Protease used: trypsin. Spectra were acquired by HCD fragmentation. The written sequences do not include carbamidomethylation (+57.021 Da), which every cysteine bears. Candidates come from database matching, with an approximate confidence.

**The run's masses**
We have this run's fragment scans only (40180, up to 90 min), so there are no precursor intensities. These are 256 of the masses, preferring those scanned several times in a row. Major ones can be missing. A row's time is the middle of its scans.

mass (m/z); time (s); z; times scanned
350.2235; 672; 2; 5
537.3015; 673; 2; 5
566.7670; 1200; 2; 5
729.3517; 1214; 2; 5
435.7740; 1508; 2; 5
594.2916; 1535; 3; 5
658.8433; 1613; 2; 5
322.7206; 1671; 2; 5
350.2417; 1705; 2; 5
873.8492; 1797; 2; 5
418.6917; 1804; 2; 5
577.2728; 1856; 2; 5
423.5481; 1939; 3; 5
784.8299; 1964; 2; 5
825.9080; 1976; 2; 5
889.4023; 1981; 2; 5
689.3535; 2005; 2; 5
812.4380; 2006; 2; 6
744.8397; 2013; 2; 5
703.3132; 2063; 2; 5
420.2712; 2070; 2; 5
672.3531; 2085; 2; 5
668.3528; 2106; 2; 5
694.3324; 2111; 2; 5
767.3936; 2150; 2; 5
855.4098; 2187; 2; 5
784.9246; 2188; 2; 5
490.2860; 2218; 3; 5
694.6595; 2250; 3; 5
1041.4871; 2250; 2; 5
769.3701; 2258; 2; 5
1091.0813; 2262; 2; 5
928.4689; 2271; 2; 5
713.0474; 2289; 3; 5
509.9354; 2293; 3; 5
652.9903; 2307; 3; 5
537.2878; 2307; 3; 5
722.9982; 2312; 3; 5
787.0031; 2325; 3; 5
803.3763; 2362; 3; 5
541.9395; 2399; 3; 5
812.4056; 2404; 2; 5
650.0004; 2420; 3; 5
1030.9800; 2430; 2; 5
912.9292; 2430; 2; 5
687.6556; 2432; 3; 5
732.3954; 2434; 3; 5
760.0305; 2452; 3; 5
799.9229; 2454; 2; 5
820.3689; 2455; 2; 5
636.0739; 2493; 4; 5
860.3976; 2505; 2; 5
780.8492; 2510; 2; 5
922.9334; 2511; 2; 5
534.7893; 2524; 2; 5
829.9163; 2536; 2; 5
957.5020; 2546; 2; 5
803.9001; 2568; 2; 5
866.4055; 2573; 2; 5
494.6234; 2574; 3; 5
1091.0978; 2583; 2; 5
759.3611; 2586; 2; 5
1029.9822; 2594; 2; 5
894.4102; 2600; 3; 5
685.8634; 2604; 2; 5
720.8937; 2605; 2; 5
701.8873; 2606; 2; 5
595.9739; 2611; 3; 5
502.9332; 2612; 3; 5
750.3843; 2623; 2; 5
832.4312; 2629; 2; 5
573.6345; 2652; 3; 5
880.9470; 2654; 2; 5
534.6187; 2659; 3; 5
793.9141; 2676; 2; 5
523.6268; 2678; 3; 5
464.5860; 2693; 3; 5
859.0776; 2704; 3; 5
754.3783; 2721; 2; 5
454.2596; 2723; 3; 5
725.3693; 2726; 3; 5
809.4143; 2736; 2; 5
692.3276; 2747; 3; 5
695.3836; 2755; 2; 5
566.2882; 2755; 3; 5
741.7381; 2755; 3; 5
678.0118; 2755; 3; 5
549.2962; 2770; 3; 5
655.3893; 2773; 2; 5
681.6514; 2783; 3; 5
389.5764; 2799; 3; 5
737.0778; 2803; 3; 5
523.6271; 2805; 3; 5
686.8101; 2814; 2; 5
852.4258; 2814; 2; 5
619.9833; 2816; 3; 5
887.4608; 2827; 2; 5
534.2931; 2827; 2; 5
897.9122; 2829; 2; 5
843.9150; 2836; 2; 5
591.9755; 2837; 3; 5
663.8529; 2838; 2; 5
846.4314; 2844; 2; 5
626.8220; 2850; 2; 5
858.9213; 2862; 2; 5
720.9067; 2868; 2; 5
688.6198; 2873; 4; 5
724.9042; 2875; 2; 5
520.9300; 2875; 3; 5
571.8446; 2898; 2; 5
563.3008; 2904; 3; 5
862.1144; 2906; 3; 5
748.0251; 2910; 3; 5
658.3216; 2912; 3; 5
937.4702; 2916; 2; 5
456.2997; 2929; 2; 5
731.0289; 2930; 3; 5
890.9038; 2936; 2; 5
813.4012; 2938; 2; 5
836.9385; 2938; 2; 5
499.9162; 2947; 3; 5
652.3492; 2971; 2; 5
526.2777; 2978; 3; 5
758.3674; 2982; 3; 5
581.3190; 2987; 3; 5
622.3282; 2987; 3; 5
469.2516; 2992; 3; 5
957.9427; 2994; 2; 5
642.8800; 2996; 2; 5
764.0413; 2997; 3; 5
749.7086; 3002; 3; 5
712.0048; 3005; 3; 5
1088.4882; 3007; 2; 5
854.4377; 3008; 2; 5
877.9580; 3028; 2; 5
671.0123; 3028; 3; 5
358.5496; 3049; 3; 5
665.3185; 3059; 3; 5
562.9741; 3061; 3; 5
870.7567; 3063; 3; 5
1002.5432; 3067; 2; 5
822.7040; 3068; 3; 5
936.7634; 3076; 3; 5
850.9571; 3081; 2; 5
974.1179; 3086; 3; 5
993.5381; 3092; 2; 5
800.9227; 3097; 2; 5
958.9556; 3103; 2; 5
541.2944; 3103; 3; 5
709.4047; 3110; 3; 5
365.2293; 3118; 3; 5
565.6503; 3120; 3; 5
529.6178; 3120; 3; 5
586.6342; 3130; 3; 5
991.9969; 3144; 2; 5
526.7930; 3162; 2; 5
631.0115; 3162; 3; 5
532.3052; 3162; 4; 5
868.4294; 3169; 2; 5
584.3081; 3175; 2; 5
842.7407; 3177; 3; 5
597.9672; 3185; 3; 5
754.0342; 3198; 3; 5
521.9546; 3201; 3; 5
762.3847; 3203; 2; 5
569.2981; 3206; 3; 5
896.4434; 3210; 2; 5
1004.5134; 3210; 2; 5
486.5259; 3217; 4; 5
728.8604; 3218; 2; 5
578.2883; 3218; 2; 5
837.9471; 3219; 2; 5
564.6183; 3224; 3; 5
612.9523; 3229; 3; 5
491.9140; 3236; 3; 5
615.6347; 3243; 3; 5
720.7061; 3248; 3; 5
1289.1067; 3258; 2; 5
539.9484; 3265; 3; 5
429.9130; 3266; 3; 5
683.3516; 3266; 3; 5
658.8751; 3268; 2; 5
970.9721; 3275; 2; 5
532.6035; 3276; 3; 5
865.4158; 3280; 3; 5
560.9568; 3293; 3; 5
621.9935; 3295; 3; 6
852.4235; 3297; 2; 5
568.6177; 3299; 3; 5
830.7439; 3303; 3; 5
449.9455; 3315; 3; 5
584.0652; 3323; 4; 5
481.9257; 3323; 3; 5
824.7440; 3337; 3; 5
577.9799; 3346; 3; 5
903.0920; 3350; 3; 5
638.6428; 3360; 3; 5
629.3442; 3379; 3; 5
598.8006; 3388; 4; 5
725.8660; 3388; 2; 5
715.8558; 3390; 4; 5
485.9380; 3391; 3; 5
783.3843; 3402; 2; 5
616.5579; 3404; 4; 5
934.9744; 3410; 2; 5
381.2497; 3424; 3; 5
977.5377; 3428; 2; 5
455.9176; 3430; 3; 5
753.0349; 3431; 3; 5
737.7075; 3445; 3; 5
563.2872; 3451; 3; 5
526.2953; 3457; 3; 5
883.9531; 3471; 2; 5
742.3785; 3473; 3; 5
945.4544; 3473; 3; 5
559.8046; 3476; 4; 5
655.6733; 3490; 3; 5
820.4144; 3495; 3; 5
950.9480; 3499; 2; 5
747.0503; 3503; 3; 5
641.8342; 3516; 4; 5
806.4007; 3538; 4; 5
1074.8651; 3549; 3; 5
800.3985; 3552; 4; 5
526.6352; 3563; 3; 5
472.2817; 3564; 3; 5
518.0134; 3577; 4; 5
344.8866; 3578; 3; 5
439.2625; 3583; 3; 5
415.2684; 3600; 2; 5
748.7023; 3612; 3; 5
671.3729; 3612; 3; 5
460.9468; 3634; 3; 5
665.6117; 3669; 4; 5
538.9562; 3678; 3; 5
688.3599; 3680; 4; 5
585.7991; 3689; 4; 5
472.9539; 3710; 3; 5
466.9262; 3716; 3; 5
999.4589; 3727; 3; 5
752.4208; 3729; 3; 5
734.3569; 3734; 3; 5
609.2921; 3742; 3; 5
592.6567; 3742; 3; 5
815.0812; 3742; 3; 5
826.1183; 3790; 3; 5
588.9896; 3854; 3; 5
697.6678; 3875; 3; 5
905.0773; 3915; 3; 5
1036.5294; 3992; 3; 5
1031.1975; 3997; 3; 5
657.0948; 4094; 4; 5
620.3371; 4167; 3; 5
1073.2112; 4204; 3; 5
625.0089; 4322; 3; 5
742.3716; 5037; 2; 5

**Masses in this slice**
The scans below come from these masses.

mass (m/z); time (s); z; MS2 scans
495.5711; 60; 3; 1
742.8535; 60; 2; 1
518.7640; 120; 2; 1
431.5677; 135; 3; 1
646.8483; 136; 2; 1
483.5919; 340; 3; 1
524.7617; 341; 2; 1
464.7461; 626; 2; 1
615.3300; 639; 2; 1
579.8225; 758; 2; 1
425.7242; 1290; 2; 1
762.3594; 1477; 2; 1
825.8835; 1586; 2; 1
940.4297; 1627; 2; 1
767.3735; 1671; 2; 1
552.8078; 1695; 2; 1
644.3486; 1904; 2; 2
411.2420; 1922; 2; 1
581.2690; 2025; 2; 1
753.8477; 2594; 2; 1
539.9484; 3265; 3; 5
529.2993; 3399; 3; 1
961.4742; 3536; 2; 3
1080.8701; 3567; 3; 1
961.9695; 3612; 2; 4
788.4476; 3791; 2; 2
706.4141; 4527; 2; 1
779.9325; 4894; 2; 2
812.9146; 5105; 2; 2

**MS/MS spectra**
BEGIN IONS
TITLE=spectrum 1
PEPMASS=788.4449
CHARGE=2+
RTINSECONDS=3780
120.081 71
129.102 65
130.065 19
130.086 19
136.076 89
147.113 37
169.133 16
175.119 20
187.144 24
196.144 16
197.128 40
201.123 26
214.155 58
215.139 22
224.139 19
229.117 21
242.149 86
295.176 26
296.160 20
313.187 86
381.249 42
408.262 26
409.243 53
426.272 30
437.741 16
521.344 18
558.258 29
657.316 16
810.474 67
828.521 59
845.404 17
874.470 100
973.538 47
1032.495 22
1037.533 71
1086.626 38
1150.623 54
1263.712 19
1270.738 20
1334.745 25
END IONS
What it could be:
* QLAILYPM[Oxidation]VVDVAK | very likely
Assignments:
y1 147.113
y8 874.470
y8(2+) 437.741
y9 1037.533
y10 1150.623
y11 1263.712
y12 1334.745
b2 242.149
b3 313.187
b4 426.272
y1-H2O 129.102
y1-NH3 130.086
y2-NH3 201.123
y8-CH4SO 810.474
y9-CH4SO 973.538
y10-CH4SO 1086.626
y12-CH4SO 1270.738
b2-H2O 224.139
b3-H2O 295.176
b3-NH3 296.160
b4-H2O 408.262
b4-NH3 409.243
b5-H2O 521.344
a2 214.155
int(PM[Oxidation]VVD) 558.258
imm Y 136.076

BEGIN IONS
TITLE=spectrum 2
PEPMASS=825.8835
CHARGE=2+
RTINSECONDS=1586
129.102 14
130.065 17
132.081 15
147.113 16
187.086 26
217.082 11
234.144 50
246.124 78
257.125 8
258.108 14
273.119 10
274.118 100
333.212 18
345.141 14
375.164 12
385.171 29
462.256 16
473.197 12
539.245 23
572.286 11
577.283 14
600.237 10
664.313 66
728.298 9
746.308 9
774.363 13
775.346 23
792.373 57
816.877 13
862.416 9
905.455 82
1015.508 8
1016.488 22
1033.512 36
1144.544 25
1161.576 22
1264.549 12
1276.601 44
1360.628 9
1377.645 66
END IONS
What it could be:
* SWTDQQLQSDEVSK | near certain
Assignments:
y1 147.113
y2 234.144
y3 333.212
y4 462.256
y5 577.283
y6 664.313
y7 792.373
y8 905.455
y9 1033.512
y10 1161.576
y11 1276.601
y12 1377.645
b2 274.118
b3 375.164
b6 746.308
y1-H2O 129.102
y7-H2O 774.363
y7-NH3 775.346
y9-H2O 1015.508
y9-NH3 1016.488
y10-NH3 1144.544
y10-H2O(2+) 572.286
y12-NH3 1360.628
b5-H2O 600.237
b6-H2O 728.298
a2 246.124
parent-H2O(2+) 816.877
int(TD) 217.082
int(QQ) 257.125
int(TDQ) 345.141
int(TDQQ) 473.197

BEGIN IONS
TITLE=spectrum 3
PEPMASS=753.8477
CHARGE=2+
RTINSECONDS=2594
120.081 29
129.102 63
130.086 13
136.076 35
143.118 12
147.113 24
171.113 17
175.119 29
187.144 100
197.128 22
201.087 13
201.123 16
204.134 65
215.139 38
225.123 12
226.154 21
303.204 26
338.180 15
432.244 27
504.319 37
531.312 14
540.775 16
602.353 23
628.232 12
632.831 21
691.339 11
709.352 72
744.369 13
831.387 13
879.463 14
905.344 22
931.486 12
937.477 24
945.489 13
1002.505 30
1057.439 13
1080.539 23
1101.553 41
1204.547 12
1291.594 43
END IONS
What it could be:
* [Gln->pyro-Glu]-QLENCNYAVEVGK | near certain
Assignments:
y1 147.113
y2 204.134
y3 303.204
y4 432.244
y5 531.312
y6 602.353
y8 879.463
b2 225.123
b5 628.232
b7 905.344
y1-H2O 129.102
y1-NH3 130.086
b9-H2O 1057.439
a2 197.128
imm Y 136.076

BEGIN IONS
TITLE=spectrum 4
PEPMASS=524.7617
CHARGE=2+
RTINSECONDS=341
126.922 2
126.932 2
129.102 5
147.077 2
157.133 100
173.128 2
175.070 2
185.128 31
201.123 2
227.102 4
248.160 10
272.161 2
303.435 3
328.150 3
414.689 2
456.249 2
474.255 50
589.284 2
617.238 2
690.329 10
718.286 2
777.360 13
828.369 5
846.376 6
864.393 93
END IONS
What it could be:
* AISSTDPETK | near certain
Assignments:
y2 248.160
y4 474.255
y5 589.284
y6 690.329
y7 777.360
y8 864.393
b2 185.128
b3 272.161
y1-H2O 129.102
y4-H2O 456.249
y8-H2O 846.376
a2 157.133
int(SS-CO) 147.077
int(IS-CO) 173.128
int(SS) 175.070
int(IS) 201.123
int(PE) 227.102
int(PET) 328.150

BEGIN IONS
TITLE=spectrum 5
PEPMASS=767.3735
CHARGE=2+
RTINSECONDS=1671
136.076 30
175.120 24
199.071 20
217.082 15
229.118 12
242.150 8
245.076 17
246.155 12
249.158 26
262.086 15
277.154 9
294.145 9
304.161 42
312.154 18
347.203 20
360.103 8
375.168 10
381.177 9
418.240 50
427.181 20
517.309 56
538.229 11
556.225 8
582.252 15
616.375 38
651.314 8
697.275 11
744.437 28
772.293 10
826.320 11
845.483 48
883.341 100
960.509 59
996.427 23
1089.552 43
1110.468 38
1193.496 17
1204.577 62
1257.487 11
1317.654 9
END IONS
What it could be:
* ESLDEDTQVVATAR | near certain
Assignments:
y1 175.120
y2 246.155
y3 347.203
y4 418.240
y5 517.309
y6 616.375
y7 744.437
y8 845.483
y9 960.509
y10 1089.552
y11 1204.577
y12 1317.654
b2 217.082
b2-H2O 199.071
b3-H2O 312.154
b4-H2O 427.181
b5-H2O 556.225
b7-H2O 772.293
int(LD) 229.118
int(DE) 245.076
int(DED) 360.103

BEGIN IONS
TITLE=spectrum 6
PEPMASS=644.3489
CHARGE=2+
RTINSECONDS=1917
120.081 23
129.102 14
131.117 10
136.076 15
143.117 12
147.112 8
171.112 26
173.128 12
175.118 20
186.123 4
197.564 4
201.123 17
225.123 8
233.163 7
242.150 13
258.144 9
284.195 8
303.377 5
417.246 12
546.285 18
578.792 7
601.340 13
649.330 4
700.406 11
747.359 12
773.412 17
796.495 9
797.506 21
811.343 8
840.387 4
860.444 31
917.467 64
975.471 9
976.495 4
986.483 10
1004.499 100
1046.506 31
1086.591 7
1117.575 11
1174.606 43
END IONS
What it could be:
* IGLSGSQVELER | near certain
Assignments:
y1 175.118
y3 417.246
y4 546.285
y6 773.412
y7 860.444
y8 917.467
y9 1004.499
y10 1117.575
y11 1174.606
b2 171.112
b3 284.195
y9-H2O 986.483
a2 143.117
int(LS-CO) 173.128
int(LS) 201.123
int(GLS) 258.144

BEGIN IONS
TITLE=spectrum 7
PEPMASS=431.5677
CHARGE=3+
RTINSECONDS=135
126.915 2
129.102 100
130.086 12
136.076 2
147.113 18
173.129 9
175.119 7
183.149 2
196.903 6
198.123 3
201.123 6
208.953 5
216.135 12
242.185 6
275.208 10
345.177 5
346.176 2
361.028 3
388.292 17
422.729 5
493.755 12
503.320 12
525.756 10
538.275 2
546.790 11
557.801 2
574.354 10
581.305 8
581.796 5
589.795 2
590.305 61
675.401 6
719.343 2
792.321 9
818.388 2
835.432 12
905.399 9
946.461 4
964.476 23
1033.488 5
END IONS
What it could be:
* LSKECTADIKK | near certain
Assignments:
y1 147.113
y2 275.208
y3 388.292
y4 503.320
y5 574.354
y6 675.401
y7 835.432
y8 964.476
y9(2+) 546.790
y10(2+) 590.305
b2 201.123
b6 719.343
b8 905.399
y1-H2O 129.102
y1-NH3 130.086
y8-H2O 946.461
y9-NH3(2+) 538.275
y10-H2O(2+) 581.305
y10-NH3(2+) 581.796
a2 173.129
int(SK-H2O) 198.123
int(SK) 216.135
int(IK) 242.185
int(SKE) 345.177

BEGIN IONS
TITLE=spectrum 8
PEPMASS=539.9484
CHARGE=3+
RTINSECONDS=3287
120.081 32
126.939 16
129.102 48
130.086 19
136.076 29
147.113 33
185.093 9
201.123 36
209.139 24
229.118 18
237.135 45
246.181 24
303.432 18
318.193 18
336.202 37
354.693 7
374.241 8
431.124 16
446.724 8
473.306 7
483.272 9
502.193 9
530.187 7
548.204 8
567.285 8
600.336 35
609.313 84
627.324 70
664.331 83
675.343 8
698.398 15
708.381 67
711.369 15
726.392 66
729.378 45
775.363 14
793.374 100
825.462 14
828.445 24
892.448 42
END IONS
What it could be:
* HVVFGSVVEGM[Oxidation]DVVK | near certain
Assignments:
y1 147.113
y2 246.181
y6 664.331
y7 793.374
y8 892.448
y8(2+) 446.724
b2 237.135
b3 336.202
b4 483.272
b6 627.324
b7 726.392
b8 825.462
y1-H2O 129.102
y1-NH3 130.086
y6-CH4SO 600.336
y7-CH4SO 729.378
y7-H2O 775.363
y8-CH4SO 828.445
b3-H2O 318.193
b6-H2O 609.313
b7-H2O 708.381
b7-H2O(2+) 354.693
a2 209.139
a7 698.398
int(VE-CO) 201.123
int(VE) 229.118
imm F 120.081

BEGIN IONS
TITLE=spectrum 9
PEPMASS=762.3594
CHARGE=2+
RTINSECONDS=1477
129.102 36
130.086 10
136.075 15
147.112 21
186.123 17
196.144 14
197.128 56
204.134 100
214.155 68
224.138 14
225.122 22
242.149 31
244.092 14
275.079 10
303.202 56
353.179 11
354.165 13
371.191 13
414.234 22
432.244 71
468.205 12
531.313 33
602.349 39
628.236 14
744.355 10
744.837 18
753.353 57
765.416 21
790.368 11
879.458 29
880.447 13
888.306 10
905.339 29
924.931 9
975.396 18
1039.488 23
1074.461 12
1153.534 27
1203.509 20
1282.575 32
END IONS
Relative to scan 3, this peptide measures about 17.02 Da heavier. Recurring here: scan 3's y1, y2, y3, y4, y5, y6 and y8. Moved by the same mass: scan 3's b2 to 242.149.
What it could be:
* QLENCNYAVEVGK | near certain
Assignments:
y1 147.112
y2 204.134
y3 303.202
y4 432.244
y5 531.313
y6 602.349
y7 765.416
y8 879.458
y9 1039.488
y10 1153.534
y11 1282.575
b2 242.149
b3 371.191
y1-H2O 129.102
y1-NH3 130.086
y2-H2O 186.123
y4-H2O 414.234
b2-H2O 224.138
b2-NH3 225.122
b3-H2O 353.179
b3-NH3 354.165
b4-NH3 468.205
b5-NH3 628.236
b7-NH3 905.339
b8-H2O 975.396
b9-H2O 1074.461
b10-H2O 1203.509
a2 214.155
parent-H2O(2+) 753.353
int(EN) 244.092
int(NC) 275.079
imm Y 136.075

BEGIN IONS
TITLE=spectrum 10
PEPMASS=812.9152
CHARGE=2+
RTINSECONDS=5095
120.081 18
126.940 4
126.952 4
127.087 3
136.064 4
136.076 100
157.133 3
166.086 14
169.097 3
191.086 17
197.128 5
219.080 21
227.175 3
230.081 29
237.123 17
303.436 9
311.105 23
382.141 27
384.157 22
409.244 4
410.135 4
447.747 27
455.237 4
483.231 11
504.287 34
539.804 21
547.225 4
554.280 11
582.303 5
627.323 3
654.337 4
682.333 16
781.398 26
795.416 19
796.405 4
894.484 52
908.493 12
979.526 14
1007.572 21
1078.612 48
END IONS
What it could be:
* VPAAGWAQILAYM[Oxidation]AF | near certain
Assignments:
y1 166.086
y2 237.123
y3 384.157
y4 547.225
b2 197.128
b6 582.303
b8 781.398
b9 894.484
b10 1007.572
b11 1078.612
y8-CH4SO 908.493
y9-CH4SO 979.526
int(PA) 169.097
int(M[Oxidation]A-CO) 191.086
int(M[Oxidation]A) 219.080
int(IL) 227.175
int(YM[Oxidation]) 311.105
int(AYM[Oxidation]) 382.141
int(PAAGW) 483.231
imm F 120.081
imm Y 136.076

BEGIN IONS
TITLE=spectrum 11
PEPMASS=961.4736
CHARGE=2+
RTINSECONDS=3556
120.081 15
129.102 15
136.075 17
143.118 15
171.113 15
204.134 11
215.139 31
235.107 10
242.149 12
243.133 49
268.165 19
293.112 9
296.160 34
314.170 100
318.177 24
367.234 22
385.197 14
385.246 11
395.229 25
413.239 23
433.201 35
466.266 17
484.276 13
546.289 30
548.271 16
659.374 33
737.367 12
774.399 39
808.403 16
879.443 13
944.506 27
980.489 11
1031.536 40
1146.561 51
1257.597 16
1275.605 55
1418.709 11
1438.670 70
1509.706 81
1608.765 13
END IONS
What it could be:
* ELAVAYEDSGIDLLDNGK | near certain
Assignments:
y2 204.134
y3 318.177
y4 433.201
y5 546.289
y6 659.374
y7 774.399
y9 944.506
y10 1031.536
y11 1146.561
y12 1275.605
y13 1438.670
y14 1509.706
y15 1608.765
b2 243.133
b3 314.170
b4 413.239
b5 484.276
y1-H2O 129.102
y12-H2O 1257.597
b3-H2O 296.160
b4-H2O 395.229
b5-H2O 466.266
a2 215.139
a4 385.246
int(AV-CO) 143.118
int(AV) 171.113
int(AY) 235.107
int(AVA) 242.149
int(YE) 293.112
imm Y 136.075

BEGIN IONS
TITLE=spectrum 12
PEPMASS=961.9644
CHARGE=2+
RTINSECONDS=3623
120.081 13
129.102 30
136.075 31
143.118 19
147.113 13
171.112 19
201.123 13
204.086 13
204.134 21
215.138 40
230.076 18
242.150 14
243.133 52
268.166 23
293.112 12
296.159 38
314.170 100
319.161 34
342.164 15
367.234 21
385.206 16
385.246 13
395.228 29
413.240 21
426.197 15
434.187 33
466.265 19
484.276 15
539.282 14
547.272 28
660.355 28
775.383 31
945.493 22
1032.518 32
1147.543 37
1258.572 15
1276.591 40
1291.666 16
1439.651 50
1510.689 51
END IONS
Compared with scan 11, this peptide measures about 0.98 Da heavier. Recurring here: scan 11's b2, b3, b4, b5 and y2. Shifted by that mass: that scan's y3 to 319.161, y4 to 434.187, y5 to 547.272, y6 to 660.355, y7 to 775.383.
What it could be:
* ELAVAYEDSGIDLLDN[Deamidated]GK | near certain
Assignments:
y1 147.113
y2 204.134
y3 319.161
y4 434.187
y5 547.272
y6 660.355
y7 775.383
y9 945.493
y10 1032.518
y11 1147.543
y12 1276.591
y13 1439.651
y14 1510.689
b2 243.133
b3 314.170
b4 413.240
b5 484.276
y1-H2O 129.102
y12-H2O 1258.572
b3-H2O 296.159
b4-H2O 395.228
b5-H2O 466.265
a2 215.138
a4 385.246
int(AV-CO) 143.118
int(AV) 171.112
int(AVA) 242.150
int(YE) 293.112
imm Y 136.075

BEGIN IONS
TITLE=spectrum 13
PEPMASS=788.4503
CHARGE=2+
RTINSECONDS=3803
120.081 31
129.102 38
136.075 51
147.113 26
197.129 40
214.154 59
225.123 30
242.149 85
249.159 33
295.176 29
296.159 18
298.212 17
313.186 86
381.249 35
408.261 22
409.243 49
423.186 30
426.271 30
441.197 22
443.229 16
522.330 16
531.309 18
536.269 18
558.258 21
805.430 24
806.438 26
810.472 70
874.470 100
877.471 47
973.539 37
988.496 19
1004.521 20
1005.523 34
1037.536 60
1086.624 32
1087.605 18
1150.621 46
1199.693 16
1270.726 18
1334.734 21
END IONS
Same precursor as scan 1 and at about the same time. Shared peaks include that scan's b2, b3, b4, y1, y8, y9, y10 and y12.
What it could be:
* QLAILYPM[Oxidation]VVDVAK | very likely
Assignments:
y1 147.113
y5 531.309
y8 874.470
y9 1037.536
y10 1150.621
y12 1334.734
b2 242.149
b3 313.186
b4 426.271
y1-H2O 129.102
y8-CH4SO 810.472
y9-CH4SO 973.539
y10-CH4SO 1086.624
b2-NH3 225.123
b3-H2O 295.176
b3-NH3 296.159
b4-H2O 408.261
b4-NH3 409.243
b5-NH3 522.330
a2 214.154
int(LAI) 298.212
int(PM[Oxidation]VV) 443.229
int(PM[Oxidation]VVD) 558.258
imm Y 136.075

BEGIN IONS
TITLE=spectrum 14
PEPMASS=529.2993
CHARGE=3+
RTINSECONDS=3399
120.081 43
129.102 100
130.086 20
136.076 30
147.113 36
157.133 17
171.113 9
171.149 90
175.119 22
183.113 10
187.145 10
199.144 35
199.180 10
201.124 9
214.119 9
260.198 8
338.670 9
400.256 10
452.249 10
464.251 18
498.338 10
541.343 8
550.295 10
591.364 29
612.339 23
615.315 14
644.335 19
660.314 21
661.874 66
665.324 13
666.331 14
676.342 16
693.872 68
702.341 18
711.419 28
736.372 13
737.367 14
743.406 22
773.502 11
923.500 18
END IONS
What it could be:
* VVVNLRDLPDGM[Oxidation]IK selected as M+1 | near certain
Assignments:
y1 147.113
y2 260.198
y4 464.251
y6(2+) 338.670
y11(2+) 644.335
y12(2+) 693.872
y13(2+) 743.406
b2 199.144
y1-H2O 129.102
y1-NH3 130.086
y4-CH4SO 400.256
y11-CH4SO(2+) 612.339
y12-CH4SO(2+) 661.874
a2 171.149

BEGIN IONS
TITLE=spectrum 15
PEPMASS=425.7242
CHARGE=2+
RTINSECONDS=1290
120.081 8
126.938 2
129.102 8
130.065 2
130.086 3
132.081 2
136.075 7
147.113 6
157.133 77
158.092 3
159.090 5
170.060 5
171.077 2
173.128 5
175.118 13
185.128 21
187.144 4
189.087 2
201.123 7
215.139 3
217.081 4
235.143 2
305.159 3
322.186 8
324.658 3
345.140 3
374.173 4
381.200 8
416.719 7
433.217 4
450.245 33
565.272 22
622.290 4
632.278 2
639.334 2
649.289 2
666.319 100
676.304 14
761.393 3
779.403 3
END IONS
What it could be:
* ALTDQFR | near certain
Assignments:
y1 175.118
y2 322.186
y3 450.245
y4 565.272
y5 666.319
y6 779.403
b2 185.128
y1-NH3 158.092
y2-NH3 305.159
y3-NH3 433.217
y5-NH3 649.289
y5-H2O(2+) 324.658
y6-H2O 761.393
y6-H2O(2+) 381.200
a2 157.133
parent-H2O(2+) 416.719
int(LT-CO) 187.144
int(TD-CO) 189.087
int(LT) 215.139
int(TD) 217.081
int(TDQ) 345.140
imm F 120.081

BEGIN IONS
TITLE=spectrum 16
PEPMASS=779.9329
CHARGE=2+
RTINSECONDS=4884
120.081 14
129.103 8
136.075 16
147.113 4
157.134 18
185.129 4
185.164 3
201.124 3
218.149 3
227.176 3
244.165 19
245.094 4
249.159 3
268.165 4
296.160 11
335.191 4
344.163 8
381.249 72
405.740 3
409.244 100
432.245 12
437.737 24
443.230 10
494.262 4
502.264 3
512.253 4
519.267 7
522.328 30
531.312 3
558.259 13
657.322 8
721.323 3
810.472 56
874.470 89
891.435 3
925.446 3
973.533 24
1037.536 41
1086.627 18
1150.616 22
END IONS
Compared with scan 1, the neutral mass is about 17.02 Da lighter. Shared peaks include scan 1's y1, y8, y8(2+), y9 and y10. Moved by the same mass: scan 1's b3 to 296.160, b4 to 409.244.
What it could be:
* [Gln->pyro-Glu]-QLAILYPM[Oxidation]VVDVAK | near certain
Assignments:
y1 147.113
y2 218.149
y4 432.245
y5 531.312
y8 874.470
y8(2+) 437.737
y9 1037.536
y9(2+) 519.267
y10 1150.616
b3 296.160
b4 409.244
b5 522.328
y1-H2O 129.103
y2-NH3 201.124
y8-CH4SO 810.472
y8-CH4SO(2+) 405.740
y9-CH4SO 973.533
a3 268.165
a4 381.249
int(LA-CO) 157.134
int(LA) 185.129
int(IL) 227.176
int(PM[Oxidation]) 245.094
int(PM[Oxidation]V) 344.163
int(PM[Oxidation]VV) 443.230
int(PM[Oxidation]VVD) 558.259
int(PM[Oxidation]VVDV) 657.322
imm Y 136.075

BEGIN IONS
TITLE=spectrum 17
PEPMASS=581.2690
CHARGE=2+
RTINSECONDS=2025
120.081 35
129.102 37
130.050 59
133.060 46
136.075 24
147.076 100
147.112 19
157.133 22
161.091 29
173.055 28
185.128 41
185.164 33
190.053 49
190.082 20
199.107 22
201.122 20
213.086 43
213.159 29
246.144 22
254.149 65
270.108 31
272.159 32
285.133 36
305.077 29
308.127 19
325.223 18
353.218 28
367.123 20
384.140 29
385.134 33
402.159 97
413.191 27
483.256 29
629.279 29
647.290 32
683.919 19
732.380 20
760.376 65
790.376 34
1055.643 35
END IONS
What it could be:
* FHQSFLPDGN | near certain
Assignments:
y1 133.060
y2 190.082
y4 402.159
b2 285.133
b3 413.191
b5 647.290
b6 760.376
y2-NH3 173.055
y4-NH3 385.134
b5-H2O 629.279
a6 732.380
int(PDG) 270.108
imm F 120.081

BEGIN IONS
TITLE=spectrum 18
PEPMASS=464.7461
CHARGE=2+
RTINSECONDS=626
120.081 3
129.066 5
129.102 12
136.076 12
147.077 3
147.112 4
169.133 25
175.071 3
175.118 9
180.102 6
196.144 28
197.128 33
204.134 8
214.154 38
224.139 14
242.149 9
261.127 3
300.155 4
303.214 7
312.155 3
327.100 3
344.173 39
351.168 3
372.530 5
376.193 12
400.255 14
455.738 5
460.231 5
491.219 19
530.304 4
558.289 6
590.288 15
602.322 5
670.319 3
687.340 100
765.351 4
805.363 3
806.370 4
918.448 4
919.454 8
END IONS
What it could be:
* QLPVDNSR | near certain
Assignments:
y1 175.118
y3 376.193
y4 491.219
y5 590.288
y6 687.340
y6(2+) 344.173
b2 242.149
y6-NH3 670.319
b2-H2O 224.139
a2 214.154
parent-H2O(2+) 455.738
int(PV-CO) 169.133
int(PV) 197.128
int(PVD) 312.155

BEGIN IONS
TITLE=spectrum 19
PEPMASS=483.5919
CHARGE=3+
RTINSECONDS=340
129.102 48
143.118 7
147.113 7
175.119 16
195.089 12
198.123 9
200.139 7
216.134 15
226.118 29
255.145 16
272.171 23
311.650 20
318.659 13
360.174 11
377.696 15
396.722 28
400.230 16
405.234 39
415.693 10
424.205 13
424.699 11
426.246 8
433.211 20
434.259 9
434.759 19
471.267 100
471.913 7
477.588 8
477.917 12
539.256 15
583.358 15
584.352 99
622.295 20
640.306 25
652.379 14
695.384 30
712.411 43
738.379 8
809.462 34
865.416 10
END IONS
What it could be:
* HGKTDTPQIAQPR | near certain
Assignments:
y1 175.119
y2 272.171
y3 400.230
y4 471.267
y5 584.352
y6 712.411
y7 809.462
y7(2+) 405.234
b2 195.089
b5 539.256
b6 640.306
b8 865.416
b8(2+) 433.211
y2-NH3 255.145
y6-NH3 695.384
y7-NH3(2+) 396.722
b6-H2O 622.295
b6-H2O(2+) 311.650
b7-H2O(2+) 360.174
b8-H2O(2+) 424.205
b8-NH3(2+) 424.699
parent-H2O(3+) 477.588
parent-NH3(3+) 477.917
int(PQ-CO) 198.123
int(PQ) 226.118

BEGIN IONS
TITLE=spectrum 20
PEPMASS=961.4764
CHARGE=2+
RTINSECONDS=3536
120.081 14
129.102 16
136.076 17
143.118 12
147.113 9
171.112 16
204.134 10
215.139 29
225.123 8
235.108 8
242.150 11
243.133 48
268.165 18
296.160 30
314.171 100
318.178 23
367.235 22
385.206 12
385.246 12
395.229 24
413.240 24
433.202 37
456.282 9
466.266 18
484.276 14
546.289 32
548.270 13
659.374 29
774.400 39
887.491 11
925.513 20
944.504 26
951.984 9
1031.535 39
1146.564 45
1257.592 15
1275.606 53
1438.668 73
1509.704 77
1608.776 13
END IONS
The same precursor as scan 11 and at about the same time. Recurring here: that scan's y7, y9, y10, y11, y12, y13, y14 and y15.
What it could be:
* ELAVAYEDSGIDLLDNGK | near certain
Assignments:
y1 147.113
y2 204.134
y3 318.178
y4 433.202
y5 546.289
y6 659.374
y7 774.400
y8 887.491
y9 944.504
y10 1031.535
y11 1146.564
y12 1275.606
y13 1438.668
y14 1509.704
y15 1608.776
b2 243.133
b3 314.171
b4 413.240
b5 484.276
y1-H2O 129.102
y12-H2O 1257.592
b2-H2O 225.123
b3-H2O 296.160
b4-H2O 395.229
b5-H2O 466.266
a2 215.139
a4 385.246
a5 456.282
int(AV-CO) 143.118
int(AV) 171.112
int(AY) 235.108
int(AVA) 242.150
imm Y 136.076

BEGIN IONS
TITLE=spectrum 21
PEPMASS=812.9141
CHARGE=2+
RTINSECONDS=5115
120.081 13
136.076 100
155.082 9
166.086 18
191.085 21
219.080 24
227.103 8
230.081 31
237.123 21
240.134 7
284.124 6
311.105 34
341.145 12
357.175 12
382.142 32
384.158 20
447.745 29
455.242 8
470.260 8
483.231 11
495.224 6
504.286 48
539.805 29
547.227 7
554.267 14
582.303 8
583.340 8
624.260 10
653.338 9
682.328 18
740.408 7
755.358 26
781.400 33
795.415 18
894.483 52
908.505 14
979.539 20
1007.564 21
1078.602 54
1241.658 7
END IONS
The same precursor as scan 10 and at about the same time. Recurring here: that scan's b8, b9, b10, b11, y1, y2, y3 and y4.
What it could be:
* VPAAGWAQILAYM[Oxidation]AF | near certain
Assignments:
y1 166.086
y2 237.123
y3 384.158
y4 547.227
b6 582.303
b7 653.338
b8 781.400
b9 894.483
b10 1007.564
b11 1078.602
b12 1241.658
int(M[Oxidation]A-CO) 191.085
int(M[Oxidation]A) 219.080
int(PAA) 240.134
int(YM[Oxidation]) 311.105
int(AYM[Oxidation]) 382.142
int(PAAGW) 483.231
int(LAYM[Oxidation]) 495.224
imm F 120.081
imm Y 136.076

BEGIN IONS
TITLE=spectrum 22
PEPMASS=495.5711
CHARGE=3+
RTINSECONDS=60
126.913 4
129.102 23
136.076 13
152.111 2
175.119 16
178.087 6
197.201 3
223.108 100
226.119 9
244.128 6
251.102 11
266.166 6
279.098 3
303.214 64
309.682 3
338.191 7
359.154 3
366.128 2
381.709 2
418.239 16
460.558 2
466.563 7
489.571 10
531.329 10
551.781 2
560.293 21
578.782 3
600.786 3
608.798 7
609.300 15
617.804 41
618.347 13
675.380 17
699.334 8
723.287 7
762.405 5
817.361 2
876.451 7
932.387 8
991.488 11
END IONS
What it could be:
* SYDKDNSGSIDKR | near certain
Assignments:
y1 175.119
y2 303.214
y2(2+) 152.111
y3 418.239
y4 531.329
y4(2+) 266.166
y5 618.347
y5(2+) 309.682
y6 675.380
y6(2+) 338.191
y7 762.405
y7(2+) 381.709
y8 876.451
y9 991.488
y10(2+) 560.293
y11(2+) 617.804
y12(2+) 699.334
y12(3+) 466.563
b2 251.102
b3 366.128
b6 723.287
y10-NH3(2+) 551.781
y11-H2O(2+) 608.798
y11-NH3(2+) 609.300
a2 223.108
parent-H2O(3+) 489.571
int(DK) 244.128
int(YD) 279.098
int(DKD) 359.154
imm Y 136.076

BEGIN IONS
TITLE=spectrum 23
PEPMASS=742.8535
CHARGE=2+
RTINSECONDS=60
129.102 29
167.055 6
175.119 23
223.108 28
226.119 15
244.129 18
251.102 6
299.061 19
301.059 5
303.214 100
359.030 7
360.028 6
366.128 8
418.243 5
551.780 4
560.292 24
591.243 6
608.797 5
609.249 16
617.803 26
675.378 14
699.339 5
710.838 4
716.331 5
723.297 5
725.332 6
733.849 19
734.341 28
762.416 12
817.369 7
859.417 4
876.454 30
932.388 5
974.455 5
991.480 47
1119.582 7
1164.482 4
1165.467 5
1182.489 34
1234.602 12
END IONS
Same neutral mass as scan 22, in a different charge state and at about the same time. The peaks in common include scan 22's y3, y6, y7, y8, y9, y10(2+), y11(2+) and y12(2+).
What it could be:
* SYDKDNSGSIDKR | near certain
Assignments:
y1 175.119
y2 303.214
y3 418.243
y6 675.378
y7 762.416
y8 876.454
y9 991.480
y10 1119.582
y10(2+) 560.292
y11 1234.602
y11(2+) 617.803
y12(2+) 699.339
b2 251.102
b3 366.128
b5 609.249
b6 723.297
b11 1182.489
y8-NH3 859.417
y9-NH3 974.455
y10-NH3(2+) 551.780
y11-H2O(2+) 608.797
b5-H2O 591.243
b11-H2O 1164.482
b11-NH3 1165.467
a2 223.108
parent-H2O(2+) 733.849
parent-NH3(2+) 734.341
int(DK) 244.129

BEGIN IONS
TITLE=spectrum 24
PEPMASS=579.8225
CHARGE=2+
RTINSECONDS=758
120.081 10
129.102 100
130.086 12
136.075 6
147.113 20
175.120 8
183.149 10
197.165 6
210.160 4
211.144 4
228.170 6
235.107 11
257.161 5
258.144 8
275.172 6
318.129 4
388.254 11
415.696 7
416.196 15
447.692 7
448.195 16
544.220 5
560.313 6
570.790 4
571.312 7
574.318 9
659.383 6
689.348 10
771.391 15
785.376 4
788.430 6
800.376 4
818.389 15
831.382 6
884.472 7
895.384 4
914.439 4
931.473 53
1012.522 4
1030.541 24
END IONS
What it could be:
* KVLEDADLQK | near certain
Assignments:
y1 147.113
y2 275.172
y3 388.254
y5 574.318
y6 689.348
y7 818.389
y8 931.473
y9 1030.541
b2 228.170
b7 771.391
b8 884.472
b9 1012.522
y1-H2O 129.102
y1-NH3 130.086
y2-H2O 257.161
y2-NH3 258.144
y7-H2O 800.376
y8-NH3 914.439
b2-H2O 210.160
b2-NH3 211.144
parent-NH3(2+) 571.312

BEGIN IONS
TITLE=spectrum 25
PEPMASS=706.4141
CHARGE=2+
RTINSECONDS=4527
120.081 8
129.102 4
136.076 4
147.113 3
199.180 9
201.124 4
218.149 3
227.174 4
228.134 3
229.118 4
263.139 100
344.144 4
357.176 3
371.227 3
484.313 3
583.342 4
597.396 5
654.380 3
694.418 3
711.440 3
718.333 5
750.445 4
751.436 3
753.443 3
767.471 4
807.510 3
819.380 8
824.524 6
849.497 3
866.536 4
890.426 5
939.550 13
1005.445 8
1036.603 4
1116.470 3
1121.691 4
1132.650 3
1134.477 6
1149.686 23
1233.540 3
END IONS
What it could be:
* KEILLNIDPLPF | near certain
Assignments:
y2 263.139
b3 371.227
b4 484.313
b5 597.396
b6 711.440
b7 824.524
b8 939.550
b9 1036.603
b10 1149.686
b6-NH3 694.418
a10 1121.691
int(IL-CO) 199.180
int(ID-CO) 201.124
int(IL) 227.174
int(LN) 228.134
int(ID) 229.118
imm F 120.081

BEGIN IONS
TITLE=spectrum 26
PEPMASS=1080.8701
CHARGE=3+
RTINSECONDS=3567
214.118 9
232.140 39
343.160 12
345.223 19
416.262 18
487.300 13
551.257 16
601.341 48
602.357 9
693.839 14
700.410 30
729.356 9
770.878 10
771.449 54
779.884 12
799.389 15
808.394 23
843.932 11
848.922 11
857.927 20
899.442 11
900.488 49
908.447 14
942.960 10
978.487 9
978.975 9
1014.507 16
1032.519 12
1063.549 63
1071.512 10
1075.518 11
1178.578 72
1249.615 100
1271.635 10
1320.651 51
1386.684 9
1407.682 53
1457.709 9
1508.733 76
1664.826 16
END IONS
What it could be: unassigned

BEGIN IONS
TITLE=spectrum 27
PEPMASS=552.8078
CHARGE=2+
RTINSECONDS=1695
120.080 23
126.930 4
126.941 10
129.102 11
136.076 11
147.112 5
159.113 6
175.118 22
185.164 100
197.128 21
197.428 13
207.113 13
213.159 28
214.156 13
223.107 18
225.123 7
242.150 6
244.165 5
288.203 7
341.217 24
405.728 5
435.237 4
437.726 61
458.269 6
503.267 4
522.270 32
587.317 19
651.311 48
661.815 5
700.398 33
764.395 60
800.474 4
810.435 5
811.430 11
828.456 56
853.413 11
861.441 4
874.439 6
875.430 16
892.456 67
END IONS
What it could be:
* VIQLESM[Oxidation]IR | near certain
Assignments:
y1 175.118
y2 288.203
y3 435.237
y4 522.270
y5 651.311
y6 764.395
y7 892.456
y8(2+) 503.267
b2 213.159
b3 341.217
y4-CH4SO 458.269
y5-CH4SO 587.317
y6-CH4SO 700.398
y7-CH4SO 828.456
y7-H2O 874.439
y7-NH3 875.430
y7-H2O(2+) 437.726
a2 185.164
int(IQ-CO) 214.156
int(IQ) 242.150

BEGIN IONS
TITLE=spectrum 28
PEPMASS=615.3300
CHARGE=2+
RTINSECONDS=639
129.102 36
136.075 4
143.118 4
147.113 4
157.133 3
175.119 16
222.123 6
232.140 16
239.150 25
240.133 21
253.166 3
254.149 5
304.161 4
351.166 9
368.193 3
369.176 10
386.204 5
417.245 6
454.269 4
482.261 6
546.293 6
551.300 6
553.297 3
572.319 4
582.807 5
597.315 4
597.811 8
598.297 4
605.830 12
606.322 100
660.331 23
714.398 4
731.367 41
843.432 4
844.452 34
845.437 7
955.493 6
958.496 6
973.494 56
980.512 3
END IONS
What it could be:
* QKELANELER | near certain
Assignments:
y1 175.119
y2 304.161
y3 417.245
y4 546.293
y5 660.331
y6 731.367
y7 844.452
y8 973.494
y9(2+) 551.300
b3 386.204
b2-H2O 239.150
b2-NH3 240.133
b3-H2O 368.193
b3-NH3 369.176
b4-NH3 482.261
b5-NH3 553.297
parent-H2O(2+) 606.322

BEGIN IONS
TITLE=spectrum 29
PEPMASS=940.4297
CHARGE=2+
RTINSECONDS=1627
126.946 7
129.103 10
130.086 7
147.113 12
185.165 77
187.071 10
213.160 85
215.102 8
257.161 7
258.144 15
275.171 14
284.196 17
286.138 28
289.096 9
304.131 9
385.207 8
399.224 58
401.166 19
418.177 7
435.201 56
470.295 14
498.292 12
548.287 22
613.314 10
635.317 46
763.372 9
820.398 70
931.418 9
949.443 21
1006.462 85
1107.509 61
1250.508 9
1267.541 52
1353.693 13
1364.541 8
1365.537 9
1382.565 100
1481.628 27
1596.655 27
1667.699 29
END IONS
What it could be:
* LVADVDCTGEGQSLCQK | near certain
Assignments:
y1 147.113
y2 275.171
y3 435.201
y4 548.287
y5 635.317
y6 763.372
y7 820.398
y8 949.443
y9 1006.462
y10 1107.509
y11 1267.541
y12 1382.565
y13 1481.628
y14 1596.655
y15 1667.699
b2 213.160
b3 284.196
b4 399.224
b5 498.292
b6 613.314
b9 931.418
y1-H2O 129.103
y1-NH3 130.086
y2-H2O 257.161
y2-NH3 258.144
y3-NH3 418.177
y11-NH3 1250.508
y12-NH3 1365.537
a2 185.165
a5 470.295
int(AD) 187.071
int(DV) 215.102
int(VAD) 286.138
int(CQ) 289.096
int(VADV) 385.207
int(ADVD) 401.166

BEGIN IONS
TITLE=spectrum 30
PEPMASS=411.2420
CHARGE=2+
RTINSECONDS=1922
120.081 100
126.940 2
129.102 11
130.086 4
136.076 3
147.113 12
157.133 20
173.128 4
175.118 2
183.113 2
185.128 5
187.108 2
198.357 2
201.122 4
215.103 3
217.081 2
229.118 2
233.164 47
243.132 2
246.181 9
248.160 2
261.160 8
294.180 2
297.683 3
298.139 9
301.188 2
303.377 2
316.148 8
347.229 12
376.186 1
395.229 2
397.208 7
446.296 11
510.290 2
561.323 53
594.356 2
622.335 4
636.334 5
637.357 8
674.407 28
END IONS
What it could be:
* FLDVTVK | very likely
Assignments:
y1 147.113
y2 246.181
y3 347.229
y4 446.296
y5 561.323
y6 674.407
b2 261.160
b3 376.186
y1-H2O 129.102
y1-NH3 130.086
a2 233.164
int(VT-CO) 173.128
int(VT-H2O) 183.113
int(DV-CO) 187.108
int(VT) 201.122
int(DV) 215.103
int(LD) 229.118
int(DVT-H2O) 298.139
int(DVT) 316.148
imm F 120.081

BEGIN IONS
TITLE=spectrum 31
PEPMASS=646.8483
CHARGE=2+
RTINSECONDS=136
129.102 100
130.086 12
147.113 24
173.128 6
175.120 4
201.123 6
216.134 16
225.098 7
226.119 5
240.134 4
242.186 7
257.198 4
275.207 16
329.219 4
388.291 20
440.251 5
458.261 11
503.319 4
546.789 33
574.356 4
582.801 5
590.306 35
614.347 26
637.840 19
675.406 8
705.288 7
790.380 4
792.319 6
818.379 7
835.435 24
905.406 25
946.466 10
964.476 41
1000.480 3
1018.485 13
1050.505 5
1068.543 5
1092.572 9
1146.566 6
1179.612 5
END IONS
The same neutral mass as scan 7, in a different charge state and at about the same time. Recurring here: scan 7's y3, y4, y5, y6, y7, y8, y9(2+) and y10(2+).
What it could be:
* LSKECTADIKK | near certain
Assignments:
y1 147.113
y2 275.207
y3 388.291
y4 503.319
y5 574.356
y6 675.406
y7 835.435
y8 964.476
y9 1092.572
y9(2+) 546.789
y10 1179.612
y10(2+) 590.306
b2 201.123
b3 329.219
b4 458.261
b7 790.380
b8 905.406
b9 1018.485
y1-H2O 129.102
y1-NH3 130.086
y2-H2O 257.198
y8-H2O 946.466
b4-H2O 440.251
b9-H2O 1000.480
a2 173.128
parent-H2O(2+) 637.840
int(SK) 216.134
int(IK) 242.186

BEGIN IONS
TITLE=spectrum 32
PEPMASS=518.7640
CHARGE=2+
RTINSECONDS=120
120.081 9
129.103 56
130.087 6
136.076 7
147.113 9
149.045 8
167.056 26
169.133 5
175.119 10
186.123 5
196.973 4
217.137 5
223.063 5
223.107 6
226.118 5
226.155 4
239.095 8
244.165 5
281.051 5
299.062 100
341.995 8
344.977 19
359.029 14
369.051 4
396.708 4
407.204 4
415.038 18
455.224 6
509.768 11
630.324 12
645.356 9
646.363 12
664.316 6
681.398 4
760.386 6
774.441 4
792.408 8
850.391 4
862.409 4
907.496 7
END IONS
What it could be: unknown

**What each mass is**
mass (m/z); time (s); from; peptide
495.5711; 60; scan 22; SYDKDNSGSIDKR
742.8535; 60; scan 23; SYDKDNSGSIDKR
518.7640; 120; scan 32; unknown
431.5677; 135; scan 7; LSKECTADIKK
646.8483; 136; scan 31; LSKECTADIKK
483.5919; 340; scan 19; HGKTDTPQIAQPR
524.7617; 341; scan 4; AISSTDPETK
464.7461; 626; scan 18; QLPVDNSR
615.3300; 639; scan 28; QKELANELER
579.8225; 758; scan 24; KVLEDADLQK
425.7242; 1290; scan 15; ALTDQFR
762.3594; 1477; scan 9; QLENCNYAVEVGK
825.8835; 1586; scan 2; SWTDQQLQSDEVSK
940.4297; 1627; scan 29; LVADVDCTGEGQSLCQK
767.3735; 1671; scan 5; ESLDEDTQVVATAR
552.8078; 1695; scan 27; VIQLESM[Oxidation]IR
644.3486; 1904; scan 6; IGLSGSQVELER
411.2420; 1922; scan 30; FLDVTVK
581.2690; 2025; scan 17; FHQSFLPDGN
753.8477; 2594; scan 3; [Gln->pyro-Glu]-QLENCNYAVEVGK
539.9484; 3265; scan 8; HVVFGSVVEGM[Oxidation]DVVK
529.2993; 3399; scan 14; VVVNLRDLPDGM[Oxidation]IK selected as M+1
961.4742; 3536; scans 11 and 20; ELAVAYEDSGIDLLDNGK
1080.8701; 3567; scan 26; unknown
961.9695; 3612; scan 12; ELAVAYEDSGIDLLDN[Deamidated]GK
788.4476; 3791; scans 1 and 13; QLAILYPM[Oxidation]VVDVAK
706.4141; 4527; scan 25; KEILLNIDPLPF
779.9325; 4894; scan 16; [Gln->pyro-Glu]-QLAILYPM[Oxidation]VVDVAK
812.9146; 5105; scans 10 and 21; VPAAGWAQILAYM[Oxidation]AF